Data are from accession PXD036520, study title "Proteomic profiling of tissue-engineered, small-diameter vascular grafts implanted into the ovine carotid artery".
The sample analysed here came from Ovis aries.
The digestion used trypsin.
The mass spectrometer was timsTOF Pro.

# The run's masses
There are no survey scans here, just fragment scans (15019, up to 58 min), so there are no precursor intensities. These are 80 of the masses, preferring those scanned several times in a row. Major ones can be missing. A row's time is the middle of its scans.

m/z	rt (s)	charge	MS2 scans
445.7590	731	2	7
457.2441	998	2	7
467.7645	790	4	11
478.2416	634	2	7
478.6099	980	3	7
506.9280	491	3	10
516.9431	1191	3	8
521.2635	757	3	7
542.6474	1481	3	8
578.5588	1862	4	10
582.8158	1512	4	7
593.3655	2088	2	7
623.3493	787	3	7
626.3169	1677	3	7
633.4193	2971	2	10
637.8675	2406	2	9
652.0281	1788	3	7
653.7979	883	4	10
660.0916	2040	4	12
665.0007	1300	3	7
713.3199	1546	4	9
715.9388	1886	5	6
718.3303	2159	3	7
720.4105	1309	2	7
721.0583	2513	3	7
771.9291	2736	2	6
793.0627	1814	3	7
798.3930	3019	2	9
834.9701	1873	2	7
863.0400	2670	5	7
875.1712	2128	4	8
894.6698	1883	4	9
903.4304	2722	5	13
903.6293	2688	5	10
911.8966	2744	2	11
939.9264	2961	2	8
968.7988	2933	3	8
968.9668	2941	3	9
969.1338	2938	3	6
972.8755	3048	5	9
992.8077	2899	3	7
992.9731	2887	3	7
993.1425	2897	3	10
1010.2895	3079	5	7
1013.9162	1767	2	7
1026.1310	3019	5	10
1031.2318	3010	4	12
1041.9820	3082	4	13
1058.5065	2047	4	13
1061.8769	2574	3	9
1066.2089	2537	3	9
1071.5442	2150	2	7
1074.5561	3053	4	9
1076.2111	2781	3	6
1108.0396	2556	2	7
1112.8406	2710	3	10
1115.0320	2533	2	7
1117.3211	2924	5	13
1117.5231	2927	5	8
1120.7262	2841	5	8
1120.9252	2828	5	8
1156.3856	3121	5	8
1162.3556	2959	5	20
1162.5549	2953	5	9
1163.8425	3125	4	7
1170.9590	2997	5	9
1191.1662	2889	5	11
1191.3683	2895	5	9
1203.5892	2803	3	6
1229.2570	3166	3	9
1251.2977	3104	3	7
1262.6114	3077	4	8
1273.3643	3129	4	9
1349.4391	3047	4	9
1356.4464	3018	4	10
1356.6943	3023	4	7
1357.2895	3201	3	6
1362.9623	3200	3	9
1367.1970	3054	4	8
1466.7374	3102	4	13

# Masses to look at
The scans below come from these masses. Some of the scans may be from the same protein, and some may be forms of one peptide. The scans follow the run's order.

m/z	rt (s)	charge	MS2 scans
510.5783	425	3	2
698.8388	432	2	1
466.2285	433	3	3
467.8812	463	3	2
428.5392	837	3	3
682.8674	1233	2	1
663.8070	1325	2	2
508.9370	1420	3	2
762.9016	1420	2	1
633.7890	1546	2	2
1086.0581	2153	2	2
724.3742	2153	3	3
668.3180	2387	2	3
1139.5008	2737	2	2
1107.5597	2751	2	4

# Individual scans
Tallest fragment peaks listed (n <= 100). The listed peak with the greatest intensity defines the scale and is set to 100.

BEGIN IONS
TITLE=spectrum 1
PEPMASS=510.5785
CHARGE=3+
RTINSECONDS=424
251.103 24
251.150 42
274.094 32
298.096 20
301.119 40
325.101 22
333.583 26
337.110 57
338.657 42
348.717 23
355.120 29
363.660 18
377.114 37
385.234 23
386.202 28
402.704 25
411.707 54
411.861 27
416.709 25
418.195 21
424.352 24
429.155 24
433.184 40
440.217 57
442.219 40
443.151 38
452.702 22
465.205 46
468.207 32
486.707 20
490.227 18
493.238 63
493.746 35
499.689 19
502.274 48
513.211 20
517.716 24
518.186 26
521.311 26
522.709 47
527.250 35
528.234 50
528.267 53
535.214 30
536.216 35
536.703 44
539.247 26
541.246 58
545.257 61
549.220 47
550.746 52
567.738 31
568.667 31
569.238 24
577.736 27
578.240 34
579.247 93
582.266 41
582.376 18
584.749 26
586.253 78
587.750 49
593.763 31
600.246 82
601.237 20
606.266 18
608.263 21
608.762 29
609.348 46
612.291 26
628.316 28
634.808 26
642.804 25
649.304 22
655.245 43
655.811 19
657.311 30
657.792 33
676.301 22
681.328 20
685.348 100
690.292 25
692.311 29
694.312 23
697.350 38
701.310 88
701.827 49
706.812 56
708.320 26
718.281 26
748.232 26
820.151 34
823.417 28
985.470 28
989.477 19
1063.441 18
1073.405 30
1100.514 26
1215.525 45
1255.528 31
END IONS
Fragment assignments:
685.35 y6
701.31 y12(2+)
600.25 b10(2+)
493.24 y8(2+)
545.26 b5
411.71 y7(2+)
550.75 y9(2+)
528.23 b5-NH3
522.71 b9-H2O(2+)
1215.53 y10
527.25 b5-H2O
657.79 y11(2+)
608.76 y10(2+) 13C
355.12 internal HGC[+57.0215]
692.31 b12(2+)
985.47 y8
628.32 y5
518.19 internal YHGC[+57.0215]
708.32 b6
1100.51 y9
608.26 y10(2+)
Sequences that fit: {"KSVDDYHGC[+57.0215]HLAK": "very strong, 99%"}
From: Signal recognition particle receptor subunit beta (JEQ12_001804, A0A836AQP3)

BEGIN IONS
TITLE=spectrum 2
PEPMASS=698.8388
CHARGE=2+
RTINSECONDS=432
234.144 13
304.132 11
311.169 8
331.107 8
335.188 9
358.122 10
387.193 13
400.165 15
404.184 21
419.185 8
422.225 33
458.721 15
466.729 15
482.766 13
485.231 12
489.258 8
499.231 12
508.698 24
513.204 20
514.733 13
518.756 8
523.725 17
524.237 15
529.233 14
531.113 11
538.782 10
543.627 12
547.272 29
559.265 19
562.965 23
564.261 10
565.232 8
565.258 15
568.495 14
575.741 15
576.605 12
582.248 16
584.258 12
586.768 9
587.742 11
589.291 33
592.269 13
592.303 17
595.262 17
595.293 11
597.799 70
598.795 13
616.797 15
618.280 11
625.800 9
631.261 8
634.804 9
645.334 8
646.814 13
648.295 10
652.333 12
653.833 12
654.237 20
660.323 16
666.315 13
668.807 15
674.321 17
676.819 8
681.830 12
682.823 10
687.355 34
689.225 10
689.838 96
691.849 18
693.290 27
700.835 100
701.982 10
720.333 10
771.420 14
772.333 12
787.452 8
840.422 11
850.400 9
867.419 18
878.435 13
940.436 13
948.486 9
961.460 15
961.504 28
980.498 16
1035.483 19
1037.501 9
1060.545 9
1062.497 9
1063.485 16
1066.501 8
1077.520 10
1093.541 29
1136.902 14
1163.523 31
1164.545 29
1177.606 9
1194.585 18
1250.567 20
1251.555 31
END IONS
Fragment assignments:
689.84 parent-H2O(2+)
597.80 y10(2+)
687.36 b6
422.23 y4
589.29 y10-NH3(2+)
1163.52 b10
1093.54 y9
547.27 y9(2+)
961.50 y8-H2O
693.29 y6-NH3
1250.57 b11
1194.59 y10
582.25 y5
400.17 b4-H2O
234.14 y2
304.13 b3
335.19 y3
1062.50 b9
565.23 y5-NH3
Sequences that fit: {"AMTNLRQC[+57.0215]STSK": "very strong, 99%"}
From: a variant or close relative of Signal recognition particle receptor subunit beta (JEQ12_001804, A0A836AQP3)

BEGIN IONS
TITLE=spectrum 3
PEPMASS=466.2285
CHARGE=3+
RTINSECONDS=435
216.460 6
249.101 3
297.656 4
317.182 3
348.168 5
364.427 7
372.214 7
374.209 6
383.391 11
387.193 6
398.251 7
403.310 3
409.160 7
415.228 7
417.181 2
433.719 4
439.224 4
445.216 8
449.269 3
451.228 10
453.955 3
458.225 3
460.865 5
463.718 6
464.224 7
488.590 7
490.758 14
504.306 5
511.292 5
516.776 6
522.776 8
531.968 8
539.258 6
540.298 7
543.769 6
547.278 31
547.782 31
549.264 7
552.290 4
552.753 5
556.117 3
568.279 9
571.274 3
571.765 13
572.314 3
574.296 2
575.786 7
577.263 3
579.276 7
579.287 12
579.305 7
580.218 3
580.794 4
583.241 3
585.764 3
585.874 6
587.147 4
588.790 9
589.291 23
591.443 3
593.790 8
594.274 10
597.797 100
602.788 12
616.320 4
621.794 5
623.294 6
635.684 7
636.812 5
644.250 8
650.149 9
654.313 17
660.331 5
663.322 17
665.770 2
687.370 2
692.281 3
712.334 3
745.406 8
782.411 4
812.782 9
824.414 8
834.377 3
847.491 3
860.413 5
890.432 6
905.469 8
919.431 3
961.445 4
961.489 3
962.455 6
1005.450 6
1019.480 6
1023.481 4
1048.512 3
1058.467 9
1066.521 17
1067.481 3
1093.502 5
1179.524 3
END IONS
Same neutral mass as scan 2, in a different charge state and at about the same time. Recurring here: scan 2's b6, y9(2+) and y10(2+).
Fragment assignments:
597.80 y10(2+)
547.78 y9(2+) 13C
547.28 y9(2+)
589.29 y10-NH3(2+)
654.31 y11-H2O(2+)
663.32 y11(2+)
588.79 y10-H2O(2+)
398.25 internal LRQ
962.46 y8-NH3
433.72 y7(2+)
961.49 y8-H2O
317.18 y3-H2O
687.37 b6
Sequences that fit: {"AMTNLRQC[+57.0215]STSK": "strong, 90%"}
From: a variant or close relative of Signal recognition particle receptor subunit beta (JEQ12_001804, A0A836AQP3)

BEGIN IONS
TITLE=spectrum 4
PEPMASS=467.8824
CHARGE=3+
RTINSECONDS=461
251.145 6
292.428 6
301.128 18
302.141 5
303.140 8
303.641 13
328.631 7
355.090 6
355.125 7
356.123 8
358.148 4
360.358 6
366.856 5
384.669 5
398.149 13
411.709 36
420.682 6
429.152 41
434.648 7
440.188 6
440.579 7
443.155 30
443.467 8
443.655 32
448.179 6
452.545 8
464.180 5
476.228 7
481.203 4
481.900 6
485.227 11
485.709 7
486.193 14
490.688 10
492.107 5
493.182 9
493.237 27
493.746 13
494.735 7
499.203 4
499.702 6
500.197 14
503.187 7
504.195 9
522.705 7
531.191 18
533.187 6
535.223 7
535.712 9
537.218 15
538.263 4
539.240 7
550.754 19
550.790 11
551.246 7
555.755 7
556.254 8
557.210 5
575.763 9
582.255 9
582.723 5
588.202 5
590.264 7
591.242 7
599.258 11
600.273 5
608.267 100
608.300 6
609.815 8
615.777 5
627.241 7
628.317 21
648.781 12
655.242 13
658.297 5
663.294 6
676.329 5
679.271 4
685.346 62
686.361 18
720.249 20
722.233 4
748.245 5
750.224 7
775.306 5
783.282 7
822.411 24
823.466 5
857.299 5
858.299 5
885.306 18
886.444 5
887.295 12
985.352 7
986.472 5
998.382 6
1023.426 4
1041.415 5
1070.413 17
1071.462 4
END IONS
Relative to scan 1, the neutral mass is about 128.09 Da lighter. Recurring here: that scan's y5, y6, y7(2+), y8(2+), y9(2+) and y10(2+).
Fragment assignments:
608.27 y10(2+)
685.35 y6
411.71 y7(2+)
493.24 y8(2+)
822.41 y7
628.32 y5
550.75 y9(2+)
648.78 y11-H2O(2+)
599.26 y10-H2O(2+)
302.14 b3
Sequences that fit: {"SVDDYHGC[+57.0215]HLAK": "very strong, 99%"}
From: Signal recognition particle receptor subunit beta (JEQ12_001804, A0A836AQP3)

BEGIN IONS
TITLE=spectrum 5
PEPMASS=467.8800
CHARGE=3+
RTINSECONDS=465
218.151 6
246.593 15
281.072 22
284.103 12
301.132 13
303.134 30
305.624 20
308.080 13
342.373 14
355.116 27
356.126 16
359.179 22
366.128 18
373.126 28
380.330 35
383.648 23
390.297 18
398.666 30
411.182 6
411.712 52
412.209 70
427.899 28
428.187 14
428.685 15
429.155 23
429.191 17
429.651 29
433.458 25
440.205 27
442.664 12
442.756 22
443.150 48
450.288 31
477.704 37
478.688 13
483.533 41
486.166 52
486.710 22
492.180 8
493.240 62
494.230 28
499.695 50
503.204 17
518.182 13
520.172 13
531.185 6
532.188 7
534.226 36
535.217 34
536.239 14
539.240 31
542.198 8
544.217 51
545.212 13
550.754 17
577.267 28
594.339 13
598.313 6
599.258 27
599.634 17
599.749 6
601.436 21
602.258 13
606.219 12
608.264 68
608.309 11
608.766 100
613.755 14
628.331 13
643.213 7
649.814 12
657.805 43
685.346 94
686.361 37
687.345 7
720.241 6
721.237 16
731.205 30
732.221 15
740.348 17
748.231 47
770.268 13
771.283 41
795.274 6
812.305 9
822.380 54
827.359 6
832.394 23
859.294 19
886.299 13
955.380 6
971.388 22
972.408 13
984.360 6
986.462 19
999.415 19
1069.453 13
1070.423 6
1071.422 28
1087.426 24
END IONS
The same precursor as scan 4 and at about the same time. The peaks in common include that scan's y5, y6, y7(2+), y8(2+), y9(2+) and y10(2+).
Fragment assignments:
608.77 y10(2+) 13C
685.35 y6
608.26 y10(2+)
493.24 y8(2+)
411.71 y7(2+)
657.81 y11(2+)
450.29 y4-H2O
1071.42 b9
599.26 y10-H2O(2+)
550.75 y9(2+)
628.33 y5
218.15 y2
599.75 y10-NH3(2+)
Sequences that fit: {"SVDDYHGC[+57.0215]HLAK": "very strong, 99%"}
From: Signal recognition particle receptor subunit beta (JEQ12_001804, A0A836AQP3)

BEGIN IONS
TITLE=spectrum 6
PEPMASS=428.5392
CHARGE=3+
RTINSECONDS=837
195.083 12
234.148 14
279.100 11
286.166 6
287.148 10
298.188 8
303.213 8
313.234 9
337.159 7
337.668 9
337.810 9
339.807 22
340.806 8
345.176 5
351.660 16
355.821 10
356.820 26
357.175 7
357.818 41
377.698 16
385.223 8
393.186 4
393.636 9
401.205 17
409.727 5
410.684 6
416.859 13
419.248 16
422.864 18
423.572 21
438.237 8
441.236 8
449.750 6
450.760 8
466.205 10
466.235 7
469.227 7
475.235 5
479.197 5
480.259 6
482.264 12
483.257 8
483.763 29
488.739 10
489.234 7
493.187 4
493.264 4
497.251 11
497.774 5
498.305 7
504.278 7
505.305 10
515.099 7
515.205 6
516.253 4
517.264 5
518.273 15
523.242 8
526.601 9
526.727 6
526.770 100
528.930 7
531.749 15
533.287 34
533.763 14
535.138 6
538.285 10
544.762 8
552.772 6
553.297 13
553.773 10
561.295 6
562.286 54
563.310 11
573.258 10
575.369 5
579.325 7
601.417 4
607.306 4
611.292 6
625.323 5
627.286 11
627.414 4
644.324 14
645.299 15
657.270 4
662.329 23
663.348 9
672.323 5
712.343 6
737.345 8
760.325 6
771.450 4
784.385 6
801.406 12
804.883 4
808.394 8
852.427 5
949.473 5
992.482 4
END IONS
Fragment assignments:
526.77 y8(2+)
562.29 y9(2+)
533.29 y4
662.33 y5
422.86 parent-NH3(3+)
401.21 y6-NH3(2+)
419.25 y3
645.30 y5-NH3
644.32 y5-H2O
801.41 y6-NH3
553.77 y9-NH3(2+)
483.26 y7(2+)
409.73 y6(2+)
516.25 y4-NH3
Sequences that fit: {"C[+57.0215]ASFRENMLR": "very strong, 99%"}
From: Signal recognition particle receptor subunit beta (JEQ12_001804, A0A836AQP3)

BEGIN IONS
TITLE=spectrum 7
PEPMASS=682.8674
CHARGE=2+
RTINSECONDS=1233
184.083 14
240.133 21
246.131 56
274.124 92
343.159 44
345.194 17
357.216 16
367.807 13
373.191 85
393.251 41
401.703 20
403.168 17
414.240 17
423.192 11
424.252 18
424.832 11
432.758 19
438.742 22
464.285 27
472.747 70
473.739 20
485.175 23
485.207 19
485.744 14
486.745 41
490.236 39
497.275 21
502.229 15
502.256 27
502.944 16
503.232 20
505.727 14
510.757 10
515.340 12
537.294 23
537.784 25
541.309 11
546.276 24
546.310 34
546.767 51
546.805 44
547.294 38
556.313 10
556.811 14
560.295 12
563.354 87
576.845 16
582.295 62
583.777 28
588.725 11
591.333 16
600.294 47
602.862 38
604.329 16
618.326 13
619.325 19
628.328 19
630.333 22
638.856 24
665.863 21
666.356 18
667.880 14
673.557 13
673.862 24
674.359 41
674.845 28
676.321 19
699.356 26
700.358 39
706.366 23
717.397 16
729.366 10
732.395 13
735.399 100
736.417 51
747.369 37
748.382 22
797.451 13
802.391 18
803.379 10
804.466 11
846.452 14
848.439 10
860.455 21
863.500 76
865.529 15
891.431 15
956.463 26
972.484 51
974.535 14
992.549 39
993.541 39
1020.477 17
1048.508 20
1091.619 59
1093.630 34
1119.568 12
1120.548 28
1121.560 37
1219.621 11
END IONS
Fragment assignments:
735.40 y7
274.12 b2
563.35 y5
373.19 b3
863.50 y8
1091.62 y10
246.13 a2
972.48 b9
343.16 internal GDVA
486.75 b9(2+)
393.25 y3
674.36 parent-NH3(2+)
992.55 y9
602.86 y11(2+)
546.31 y10(2+)
464.29 y4
673.86 parent-H2O(2+)
537.29 y10-H2O(2+)
630.33 b5
802.39 b7
345.19 a3
717.40 y7-H2O
357.22 internal VEK
502.23 b4
974.54 y9-H2O
1119.57 b10
Sequences that fit: {"C[+57.0215]LVEKGDVAFVK": "very strong, 99%"}
From: Signal recognition particle receptor subunit beta (JEQ12_001804, A0A836AQP3)

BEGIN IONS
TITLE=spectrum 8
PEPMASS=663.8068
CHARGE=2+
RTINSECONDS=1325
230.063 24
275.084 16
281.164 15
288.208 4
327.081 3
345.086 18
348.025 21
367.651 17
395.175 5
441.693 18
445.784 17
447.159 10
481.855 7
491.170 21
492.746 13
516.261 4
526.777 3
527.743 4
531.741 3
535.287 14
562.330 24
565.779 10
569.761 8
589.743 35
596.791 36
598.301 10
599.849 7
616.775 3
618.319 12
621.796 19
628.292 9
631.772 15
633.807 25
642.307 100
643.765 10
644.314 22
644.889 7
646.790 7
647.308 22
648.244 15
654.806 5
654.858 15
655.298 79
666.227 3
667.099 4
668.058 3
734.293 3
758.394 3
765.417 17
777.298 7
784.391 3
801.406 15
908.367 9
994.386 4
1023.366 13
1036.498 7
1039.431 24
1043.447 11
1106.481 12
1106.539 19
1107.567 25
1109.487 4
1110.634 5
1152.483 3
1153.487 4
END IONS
Fragment assignments:
655.30 parent-NH3(2+)
1039.43 b8
644.31 y5-H2O
491.17 b4-H2O
1106.54 y9-NH3
275.08 b2
648.24 b5-NH3
801.41 y6-NH3
908.37 b7
777.30 b6-NH3
654.81 parent-H2O(2+)
516.26 y4-NH3
288.21 y2
1153.49 b9 13C
526.78 y8(2+)
1152.48 b9
Sequences that fit: {"[+43.0058]-C[+57.0215]ASFRENMLR": "very weak, 30%"}
From: Signal recognition particle receptor subunit beta (JEQ12_001804, A0A836AQP3), if the peptide is right

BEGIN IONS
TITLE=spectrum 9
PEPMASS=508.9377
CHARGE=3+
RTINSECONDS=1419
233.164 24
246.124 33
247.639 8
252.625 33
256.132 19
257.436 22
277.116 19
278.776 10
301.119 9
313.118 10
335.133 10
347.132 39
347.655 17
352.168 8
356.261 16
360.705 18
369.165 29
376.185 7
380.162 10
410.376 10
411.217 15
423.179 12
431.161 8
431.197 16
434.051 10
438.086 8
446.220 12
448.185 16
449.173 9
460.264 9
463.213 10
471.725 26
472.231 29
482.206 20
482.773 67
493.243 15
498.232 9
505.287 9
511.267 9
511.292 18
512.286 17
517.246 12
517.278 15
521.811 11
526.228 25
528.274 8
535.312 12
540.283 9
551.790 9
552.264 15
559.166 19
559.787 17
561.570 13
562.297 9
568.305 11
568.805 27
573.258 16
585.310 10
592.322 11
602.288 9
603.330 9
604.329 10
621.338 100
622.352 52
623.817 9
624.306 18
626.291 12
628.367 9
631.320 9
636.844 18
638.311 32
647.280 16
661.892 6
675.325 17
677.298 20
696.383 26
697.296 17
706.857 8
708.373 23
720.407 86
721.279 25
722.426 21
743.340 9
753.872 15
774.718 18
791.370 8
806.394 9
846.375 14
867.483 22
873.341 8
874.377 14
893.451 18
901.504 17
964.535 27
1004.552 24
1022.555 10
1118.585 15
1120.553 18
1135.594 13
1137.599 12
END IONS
Fragment assignments:
621.34 y5
720.41 y6
482.77 y8(2+)
964.54 y8
233.16 a2
867.48 y7
624.31 y11-NH3(2+)
360.71 y6(2+)
559.79 y10-NH3(2+)
448.19 internal FENG
517.28 y4-NH3
1118.59 y10-NH3
1135.59 y10
568.31 y10(2+)
623.82 y11-H2O(2+)
603.33 y5-H2O
Sequences that fit: {"IFENGPFVSC[+57.0215]VKK": "strong, 90%"}
From: Signal recognition particle receptor subunit beta (JEQ12_001804, A0A836AQP3)

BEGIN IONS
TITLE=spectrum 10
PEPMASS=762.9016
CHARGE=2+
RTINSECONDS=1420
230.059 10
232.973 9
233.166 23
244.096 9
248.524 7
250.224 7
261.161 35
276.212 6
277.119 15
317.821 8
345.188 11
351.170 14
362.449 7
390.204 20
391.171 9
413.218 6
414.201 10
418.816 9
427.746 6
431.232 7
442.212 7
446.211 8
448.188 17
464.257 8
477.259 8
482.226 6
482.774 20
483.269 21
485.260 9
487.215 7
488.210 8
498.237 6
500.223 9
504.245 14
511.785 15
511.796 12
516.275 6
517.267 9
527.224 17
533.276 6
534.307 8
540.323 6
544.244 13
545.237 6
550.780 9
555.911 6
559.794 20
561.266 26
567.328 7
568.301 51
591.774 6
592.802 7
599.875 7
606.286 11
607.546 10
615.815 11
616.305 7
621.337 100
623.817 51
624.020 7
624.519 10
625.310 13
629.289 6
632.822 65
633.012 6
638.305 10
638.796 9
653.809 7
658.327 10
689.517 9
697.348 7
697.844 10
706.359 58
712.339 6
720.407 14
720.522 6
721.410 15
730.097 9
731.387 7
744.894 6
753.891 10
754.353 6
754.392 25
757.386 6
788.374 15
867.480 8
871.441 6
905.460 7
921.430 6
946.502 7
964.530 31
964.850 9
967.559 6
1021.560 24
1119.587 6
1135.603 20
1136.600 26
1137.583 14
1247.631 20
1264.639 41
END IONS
Same neutral mass as scan 9, at another charge and at about the same time. Recurring here: that scan's y5, y6, y7, y8, y8(2+), y10 and y10(2+).
Fragment assignments:
621.34 y5
632.82 y11(2+)
706.36 y12(2+)
623.82 y11-H2O(2+)
568.30 y10(2+)
1264.64 y11
261.16 b2
964.53 y8
1136.60 y10 13C
561.27 b5
754.39 parent-NH3(2+)
1021.56 y9
233.17 a2
559.79 y10-NH3(2+)
1135.60 y10
482.77 y8(2+)
390.20 b3
1247.63 y11-NH3
448.19 internal FENG
788.37 b7-NH3
277.12 internal FE
720.41 y6
504.25 b4
544.24 b5-NH3
658.33 b6
697.84 y12-NH3(2+)
753.89 parent-H2O(2+)
244.10 internal EN
867.48 y7
446.21 internal VSC[+57.0215]V
534.31 y4
487.22 b4-NH3
946.50 y8-H2O
697.35 y12-H2O(2+)
431.23 internal PFVS
533.28 a5
Sequences that fit: {"IFENGPFVSC[+57.0215]VKK": "very strong, 99%"}
From: Signal recognition particle receptor subunit beta (JEQ12_001804, A0A836AQP3)

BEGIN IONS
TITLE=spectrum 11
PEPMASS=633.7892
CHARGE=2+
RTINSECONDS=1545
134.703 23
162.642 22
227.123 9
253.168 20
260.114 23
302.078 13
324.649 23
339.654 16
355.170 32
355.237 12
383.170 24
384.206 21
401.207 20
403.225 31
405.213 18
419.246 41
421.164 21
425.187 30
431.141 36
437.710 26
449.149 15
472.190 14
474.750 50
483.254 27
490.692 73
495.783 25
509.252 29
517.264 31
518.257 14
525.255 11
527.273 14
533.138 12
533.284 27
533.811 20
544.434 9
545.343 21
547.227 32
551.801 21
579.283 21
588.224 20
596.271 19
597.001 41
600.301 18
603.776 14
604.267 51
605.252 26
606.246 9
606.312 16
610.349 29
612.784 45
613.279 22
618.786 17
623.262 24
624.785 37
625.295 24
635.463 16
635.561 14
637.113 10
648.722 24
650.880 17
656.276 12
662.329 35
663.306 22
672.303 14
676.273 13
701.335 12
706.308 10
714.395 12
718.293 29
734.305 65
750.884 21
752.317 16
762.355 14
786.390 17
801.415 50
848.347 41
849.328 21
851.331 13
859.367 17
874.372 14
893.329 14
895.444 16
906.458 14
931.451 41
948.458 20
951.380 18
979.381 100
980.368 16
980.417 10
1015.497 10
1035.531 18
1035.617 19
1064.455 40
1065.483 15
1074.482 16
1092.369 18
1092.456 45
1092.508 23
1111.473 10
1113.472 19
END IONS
Compared with scan 6, this peptide measures about 17.03 Da lighter. Recurring here: scan 6's y3, y4, y5 and y7(2+).
Fragment assignments:
979.38 b8
734.31 b6
801.42 y6-NH3
1092.46 b9
419.25 y3
848.35 b7
624.79 parent-H2O(2+)
431.14 b4-H2O
662.33 y5
483.25 y7(2+)
533.28 y4
605.25 b5
401.21 y6-NH3(2+)
588.22 b5-NH3
948.46 y7-NH3
951.38 a8
449.15 b4
518.26 y8-NH3(2+)
302.08 b3
Sequences that fit: {"C[+39.9949]ASFRENMLR": "weak, 60%"}
From: Signal recognition particle receptor subunit beta (JEQ12_001804, A0A836AQP3), if the peptide is right

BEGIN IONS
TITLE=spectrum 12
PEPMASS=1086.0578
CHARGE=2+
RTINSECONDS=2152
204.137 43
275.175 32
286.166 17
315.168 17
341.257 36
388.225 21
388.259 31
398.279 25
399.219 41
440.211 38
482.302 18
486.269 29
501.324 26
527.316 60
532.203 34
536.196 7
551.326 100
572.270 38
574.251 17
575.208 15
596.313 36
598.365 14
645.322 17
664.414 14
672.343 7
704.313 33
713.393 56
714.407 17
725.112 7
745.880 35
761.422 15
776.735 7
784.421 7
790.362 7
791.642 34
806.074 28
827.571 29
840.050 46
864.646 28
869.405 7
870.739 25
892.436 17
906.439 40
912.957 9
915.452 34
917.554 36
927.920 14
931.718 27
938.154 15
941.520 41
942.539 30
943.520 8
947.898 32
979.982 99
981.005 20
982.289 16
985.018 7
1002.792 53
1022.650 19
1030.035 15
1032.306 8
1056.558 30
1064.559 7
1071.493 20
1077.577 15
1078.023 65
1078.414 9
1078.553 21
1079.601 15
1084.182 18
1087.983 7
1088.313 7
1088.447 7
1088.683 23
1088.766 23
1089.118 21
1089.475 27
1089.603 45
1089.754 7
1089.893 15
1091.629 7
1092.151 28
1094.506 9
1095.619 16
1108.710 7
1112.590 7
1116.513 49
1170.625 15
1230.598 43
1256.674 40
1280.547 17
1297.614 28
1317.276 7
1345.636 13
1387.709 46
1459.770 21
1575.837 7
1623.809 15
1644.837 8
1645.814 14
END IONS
Fragment assignments:
551.33 y5
979.98 y19(2+)
527.32 b5
713.39 b7
1387.71 y13
204.14 y2
1230.60 b12
941.52 y9
1256.67 y12
341.26 b3
915.45 b9
275.18 y3
388.26 y4
1056.56 y10
398.28 b4
315.17 internal KGE
892.44 b17(2+)
598.37 b6
664.41 y6
1644.84 y16
784.42 b8
Sequences that fit: {"IVKGEADAMSLDGGYLYIAGK": "very strong, 99%"}
From: Signal recognition particle receptor subunit beta (JEQ12_001804, A0A836AQP3)

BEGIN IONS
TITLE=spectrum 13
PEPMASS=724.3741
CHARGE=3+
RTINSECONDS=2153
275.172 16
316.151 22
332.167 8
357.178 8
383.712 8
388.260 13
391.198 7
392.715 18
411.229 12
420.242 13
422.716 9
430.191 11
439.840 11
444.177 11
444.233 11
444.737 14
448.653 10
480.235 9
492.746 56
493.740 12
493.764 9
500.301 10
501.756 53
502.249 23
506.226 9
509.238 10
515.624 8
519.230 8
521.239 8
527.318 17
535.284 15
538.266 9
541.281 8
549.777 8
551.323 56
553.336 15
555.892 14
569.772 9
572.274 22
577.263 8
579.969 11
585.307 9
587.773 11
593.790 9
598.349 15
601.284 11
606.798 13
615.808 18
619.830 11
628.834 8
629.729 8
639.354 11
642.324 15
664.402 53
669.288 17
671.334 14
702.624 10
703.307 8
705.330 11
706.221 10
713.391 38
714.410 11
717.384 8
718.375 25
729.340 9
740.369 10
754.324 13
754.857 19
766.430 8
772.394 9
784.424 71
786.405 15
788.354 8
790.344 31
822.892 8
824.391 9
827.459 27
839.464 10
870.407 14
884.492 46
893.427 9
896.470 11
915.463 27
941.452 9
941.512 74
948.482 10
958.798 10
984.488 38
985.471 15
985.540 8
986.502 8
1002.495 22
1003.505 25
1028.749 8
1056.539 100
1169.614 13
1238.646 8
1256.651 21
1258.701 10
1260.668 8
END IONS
The same neutral mass as scan 12, in a different charge state and at about the same time. Shared peaks include that scan's b9, y3, y4, y5, y6, y9, y10 and y12.
Fragment assignments:
1056.54 y10
941.51 y9
784.42 b8
492.75 b10-H2O(2+)
551.32 y5
664.40 y6
501.76 b10(2+)
884.49 y8
984.49 b19(2+)
713.39 b7
915.46 b9
827.46 y7
718.38 parent-H2O(3+)
1003.51 b10 13C
316.15 internal SLD
1002.50 b10
1256.65 y12
615.81 b12(2+)
392.72 b8(2+)
527.32 b5
275.17 y3
985.47 b10-NH3
598.35 b6
1169.61 y11
388.26 y4
606.80 b12-H2O(2+)
619.83 y12-H2O(2+)
585.31 y11(2+)
383.71 b8-H2O(2+)
628.83 y12(2+)
822.89 y16(2+)
332.17 internal MSL
549.78 b11-NH3(2+)
1238.65 y12-H2O
391.20 internal GGYL
Sequences that fit: {"IVKGEADAMSLDGGYLYIAGK": "very strong, 99%"}
From: Signal recognition particle receptor subunit beta (JEQ12_001804, A0A836AQP3)

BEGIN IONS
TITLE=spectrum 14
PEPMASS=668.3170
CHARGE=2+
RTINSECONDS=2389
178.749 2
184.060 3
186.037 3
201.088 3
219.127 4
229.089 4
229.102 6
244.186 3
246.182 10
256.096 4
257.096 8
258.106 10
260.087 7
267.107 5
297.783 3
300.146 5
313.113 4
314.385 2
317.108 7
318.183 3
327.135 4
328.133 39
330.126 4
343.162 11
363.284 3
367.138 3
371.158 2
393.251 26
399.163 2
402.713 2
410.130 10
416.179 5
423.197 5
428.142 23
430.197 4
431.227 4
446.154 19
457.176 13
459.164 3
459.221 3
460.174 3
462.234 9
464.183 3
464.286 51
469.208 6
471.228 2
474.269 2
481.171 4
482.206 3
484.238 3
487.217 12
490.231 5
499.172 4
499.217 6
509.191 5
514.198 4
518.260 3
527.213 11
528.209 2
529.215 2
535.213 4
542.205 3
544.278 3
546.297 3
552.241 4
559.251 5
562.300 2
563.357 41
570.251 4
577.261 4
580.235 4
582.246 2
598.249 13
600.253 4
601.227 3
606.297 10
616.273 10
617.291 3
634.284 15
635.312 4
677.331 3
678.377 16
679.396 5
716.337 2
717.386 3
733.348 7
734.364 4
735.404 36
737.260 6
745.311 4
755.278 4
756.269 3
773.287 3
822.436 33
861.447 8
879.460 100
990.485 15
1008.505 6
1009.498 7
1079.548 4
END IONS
Fragment assignments:
879.46 y9
464.29 y4
563.36 y5
328.13 b3
735.40 y7
822.44 y8
393.25 y3
678.38 y6
990.49 y10-H2O
457.18 b4
343.16 internal GDVA
246.18 y2
257.10 b2
861.45 y9-H2O
317.11 internal GSGD
260.09 internal SGD
229.10 a2
1008.51 y10
514.20 b5
431.23 y9-H2O(2+)
1079.55 y11
755.28 b8-H2O
201.09 internal AE
717.39 y7-H2O
773.29 b8
318.18 internal VAF
601.23 b6
402.71 y8-H2O(2+)
Sequences that fit: {"C[+39.9949]LAEGSGDVAFVK": "moderate, 75%"}
From: Signal recognition particle receptor subunit beta (JEQ12_001804, A0A836AQP3), if the peptide is right

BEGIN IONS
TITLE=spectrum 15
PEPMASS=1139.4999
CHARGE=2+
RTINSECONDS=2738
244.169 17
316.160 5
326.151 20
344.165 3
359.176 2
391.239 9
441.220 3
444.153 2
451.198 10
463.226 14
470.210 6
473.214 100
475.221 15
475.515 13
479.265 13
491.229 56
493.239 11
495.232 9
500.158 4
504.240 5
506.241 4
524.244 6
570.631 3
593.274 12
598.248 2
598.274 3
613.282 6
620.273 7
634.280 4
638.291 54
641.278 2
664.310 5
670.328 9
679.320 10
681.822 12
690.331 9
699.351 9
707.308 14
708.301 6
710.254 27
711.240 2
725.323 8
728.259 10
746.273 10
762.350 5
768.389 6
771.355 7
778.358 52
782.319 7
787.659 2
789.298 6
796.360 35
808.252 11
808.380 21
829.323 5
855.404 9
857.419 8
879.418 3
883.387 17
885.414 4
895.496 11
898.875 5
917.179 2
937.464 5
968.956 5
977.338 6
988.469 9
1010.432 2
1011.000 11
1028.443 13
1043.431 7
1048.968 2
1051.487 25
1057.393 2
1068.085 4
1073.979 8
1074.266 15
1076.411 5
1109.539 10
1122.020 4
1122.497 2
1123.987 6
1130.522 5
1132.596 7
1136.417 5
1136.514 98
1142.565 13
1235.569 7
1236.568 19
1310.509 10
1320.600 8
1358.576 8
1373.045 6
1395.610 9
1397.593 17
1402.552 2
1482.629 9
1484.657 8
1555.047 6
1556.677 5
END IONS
Fragment assignments:
473.21 b5-H2O
1136.51 y10
491.23 b5
638.29 b6
778.36 b8-H2O
796.36 b8
808.38 y7
326.15 b4-H2O
244.17 y2
883.39 b9
707.31 b7-H2O
463.23 a5
391.24 y3
1482.63 y13
1395.61 y12
725.32 b7
1073.98 y20-NH3(2+)
1235.57 y11
620.27 b6-H2O
1043.43 b10
879.42 y8
444.15 internal PC[+57.0215]AD
Sequences that fit: {"[+43.0058]-AAASFFSASC[+57.0215]VPC[+57.0215]ADQSSFPK": "strong, 90%"}
From: Signal recognition particle receptor subunit beta (JEQ12_001804, A0A836AQP3)

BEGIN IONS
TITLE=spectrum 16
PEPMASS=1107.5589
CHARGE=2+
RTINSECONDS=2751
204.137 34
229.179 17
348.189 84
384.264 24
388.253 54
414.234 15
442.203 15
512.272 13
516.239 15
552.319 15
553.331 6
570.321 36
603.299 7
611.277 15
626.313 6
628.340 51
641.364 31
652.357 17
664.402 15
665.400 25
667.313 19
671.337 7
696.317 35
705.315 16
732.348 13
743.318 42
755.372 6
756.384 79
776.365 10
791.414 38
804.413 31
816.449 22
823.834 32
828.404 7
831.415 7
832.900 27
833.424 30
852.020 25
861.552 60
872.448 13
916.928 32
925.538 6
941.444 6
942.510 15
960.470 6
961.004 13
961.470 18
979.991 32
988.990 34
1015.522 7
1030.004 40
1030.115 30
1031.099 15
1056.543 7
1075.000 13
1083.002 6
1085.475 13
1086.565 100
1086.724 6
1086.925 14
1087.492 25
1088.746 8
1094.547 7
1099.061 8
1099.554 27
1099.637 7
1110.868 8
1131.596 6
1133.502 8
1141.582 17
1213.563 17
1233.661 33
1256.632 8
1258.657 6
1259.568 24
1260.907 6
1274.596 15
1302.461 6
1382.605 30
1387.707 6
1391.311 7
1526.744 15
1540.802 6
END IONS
Compared with scan 12, the neutral mass is about 43.00 Da heavier. Recurring here: that scan's y2, y4, y6, y10, y13 and y19(2+). Moved by the same mass: scan 12's b3 to 384.26, b5 to 570.32, b6 to 641.36, b7 to 756.38.
Fragment assignments:
756.38 b7
388.25 y4
570.32 b5
204.14 y2
979.99 y19(2+)
641.36 b6
384.26 b3
961.47 b18-H2O(2+)
414.23 internal VKGE
552.32 b5-H2O
664.40 y6
1099.06 parent-NH3(2+)
1256.63 y12
1056.54 y10
941.44 b9-NH3
1387.71 y13
Sequences that fit: {"[+43.0058]-IVKGEADAMSLDGGYLYIAGK": "moderate, 80%"}
From: Signal recognition particle receptor subunit beta (JEQ12_001804, A0A836AQP3), if the peptide is right

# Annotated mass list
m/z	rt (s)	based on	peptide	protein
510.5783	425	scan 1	KSVDDYHGC[+57.0215]HLAK	Signal recognition particle receptor subunit beta (A0A836AQP3)
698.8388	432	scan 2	AMTNLRQC[+57.0215]STSK	a variant or close relative of Signal recognition particle receptor subunit beta (A0A836AQP3)
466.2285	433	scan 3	AMTNLRQC[+57.0215]STSK	a variant or close relative of Signal recognition particle receptor subunit beta (A0A836AQP3)
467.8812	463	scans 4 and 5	SVDDYHGC[+57.0215]HLAK	Signal recognition particle receptor subunit beta (A0A836AQP3)
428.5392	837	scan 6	C[+57.0215]ASFRENMLR	Signal recognition particle receptor subunit beta (A0A836AQP3)
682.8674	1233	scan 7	C[+57.0215]LVEKGDVAFVK	Signal recognition particle receptor subunit beta (A0A836AQP3)
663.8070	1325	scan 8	[+43.0058]-C[+57.0215]ASFRENMLR (only a guess)	Signal recognition particle receptor subunit beta (A0A836AQP3), if the peptide is right
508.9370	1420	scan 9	IFENGPFVSC[+57.0215]VKK	Signal recognition particle receptor subunit beta (A0A836AQP3)
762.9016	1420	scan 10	IFENGPFVSC[+57.0215]VKK	Signal recognition particle receptor subunit beta (A0A836AQP3)
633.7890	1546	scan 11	C[+39.9949]ASFRENMLR (uncertain)	Signal recognition particle receptor subunit beta (A0A836AQP3), if the peptide is right
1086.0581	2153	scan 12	IVKGEADAMSLDGGYLYIAGK	Signal recognition particle receptor subunit beta (A0A836AQP3)
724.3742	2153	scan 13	IVKGEADAMSLDGGYLYIAGK	Signal recognition particle receptor subunit beta (A0A836AQP3)
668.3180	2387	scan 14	C[+39.9949]LAEGSGDVAFVK (uncertain)	Signal recognition particle receptor subunit beta (A0A836AQP3), if the peptide is right
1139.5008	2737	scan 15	[+43.0058]-AAASFFSASC[+57.0215]VPC[+57.0215]ADQSSFPK	Signal recognition particle receptor subunit beta (A0A836AQP3)
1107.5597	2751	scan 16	[+43.0058]-IVKGEADAMSLDGGYLYIAGK (uncertain)	Signal recognition particle receptor subunit beta (A0A836AQP3), if the peptide is right

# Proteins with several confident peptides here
- Scans 1, 2, 3, 4, 5, 6, 7, 9, 10, 12, 13 and 15: 8 peptides of Signal recognition particle receptor subunit beta (JEQ12_001804, A0A836AQP3) or of its close relatives. Scans 8, 11, 14 and 16 may belong here too.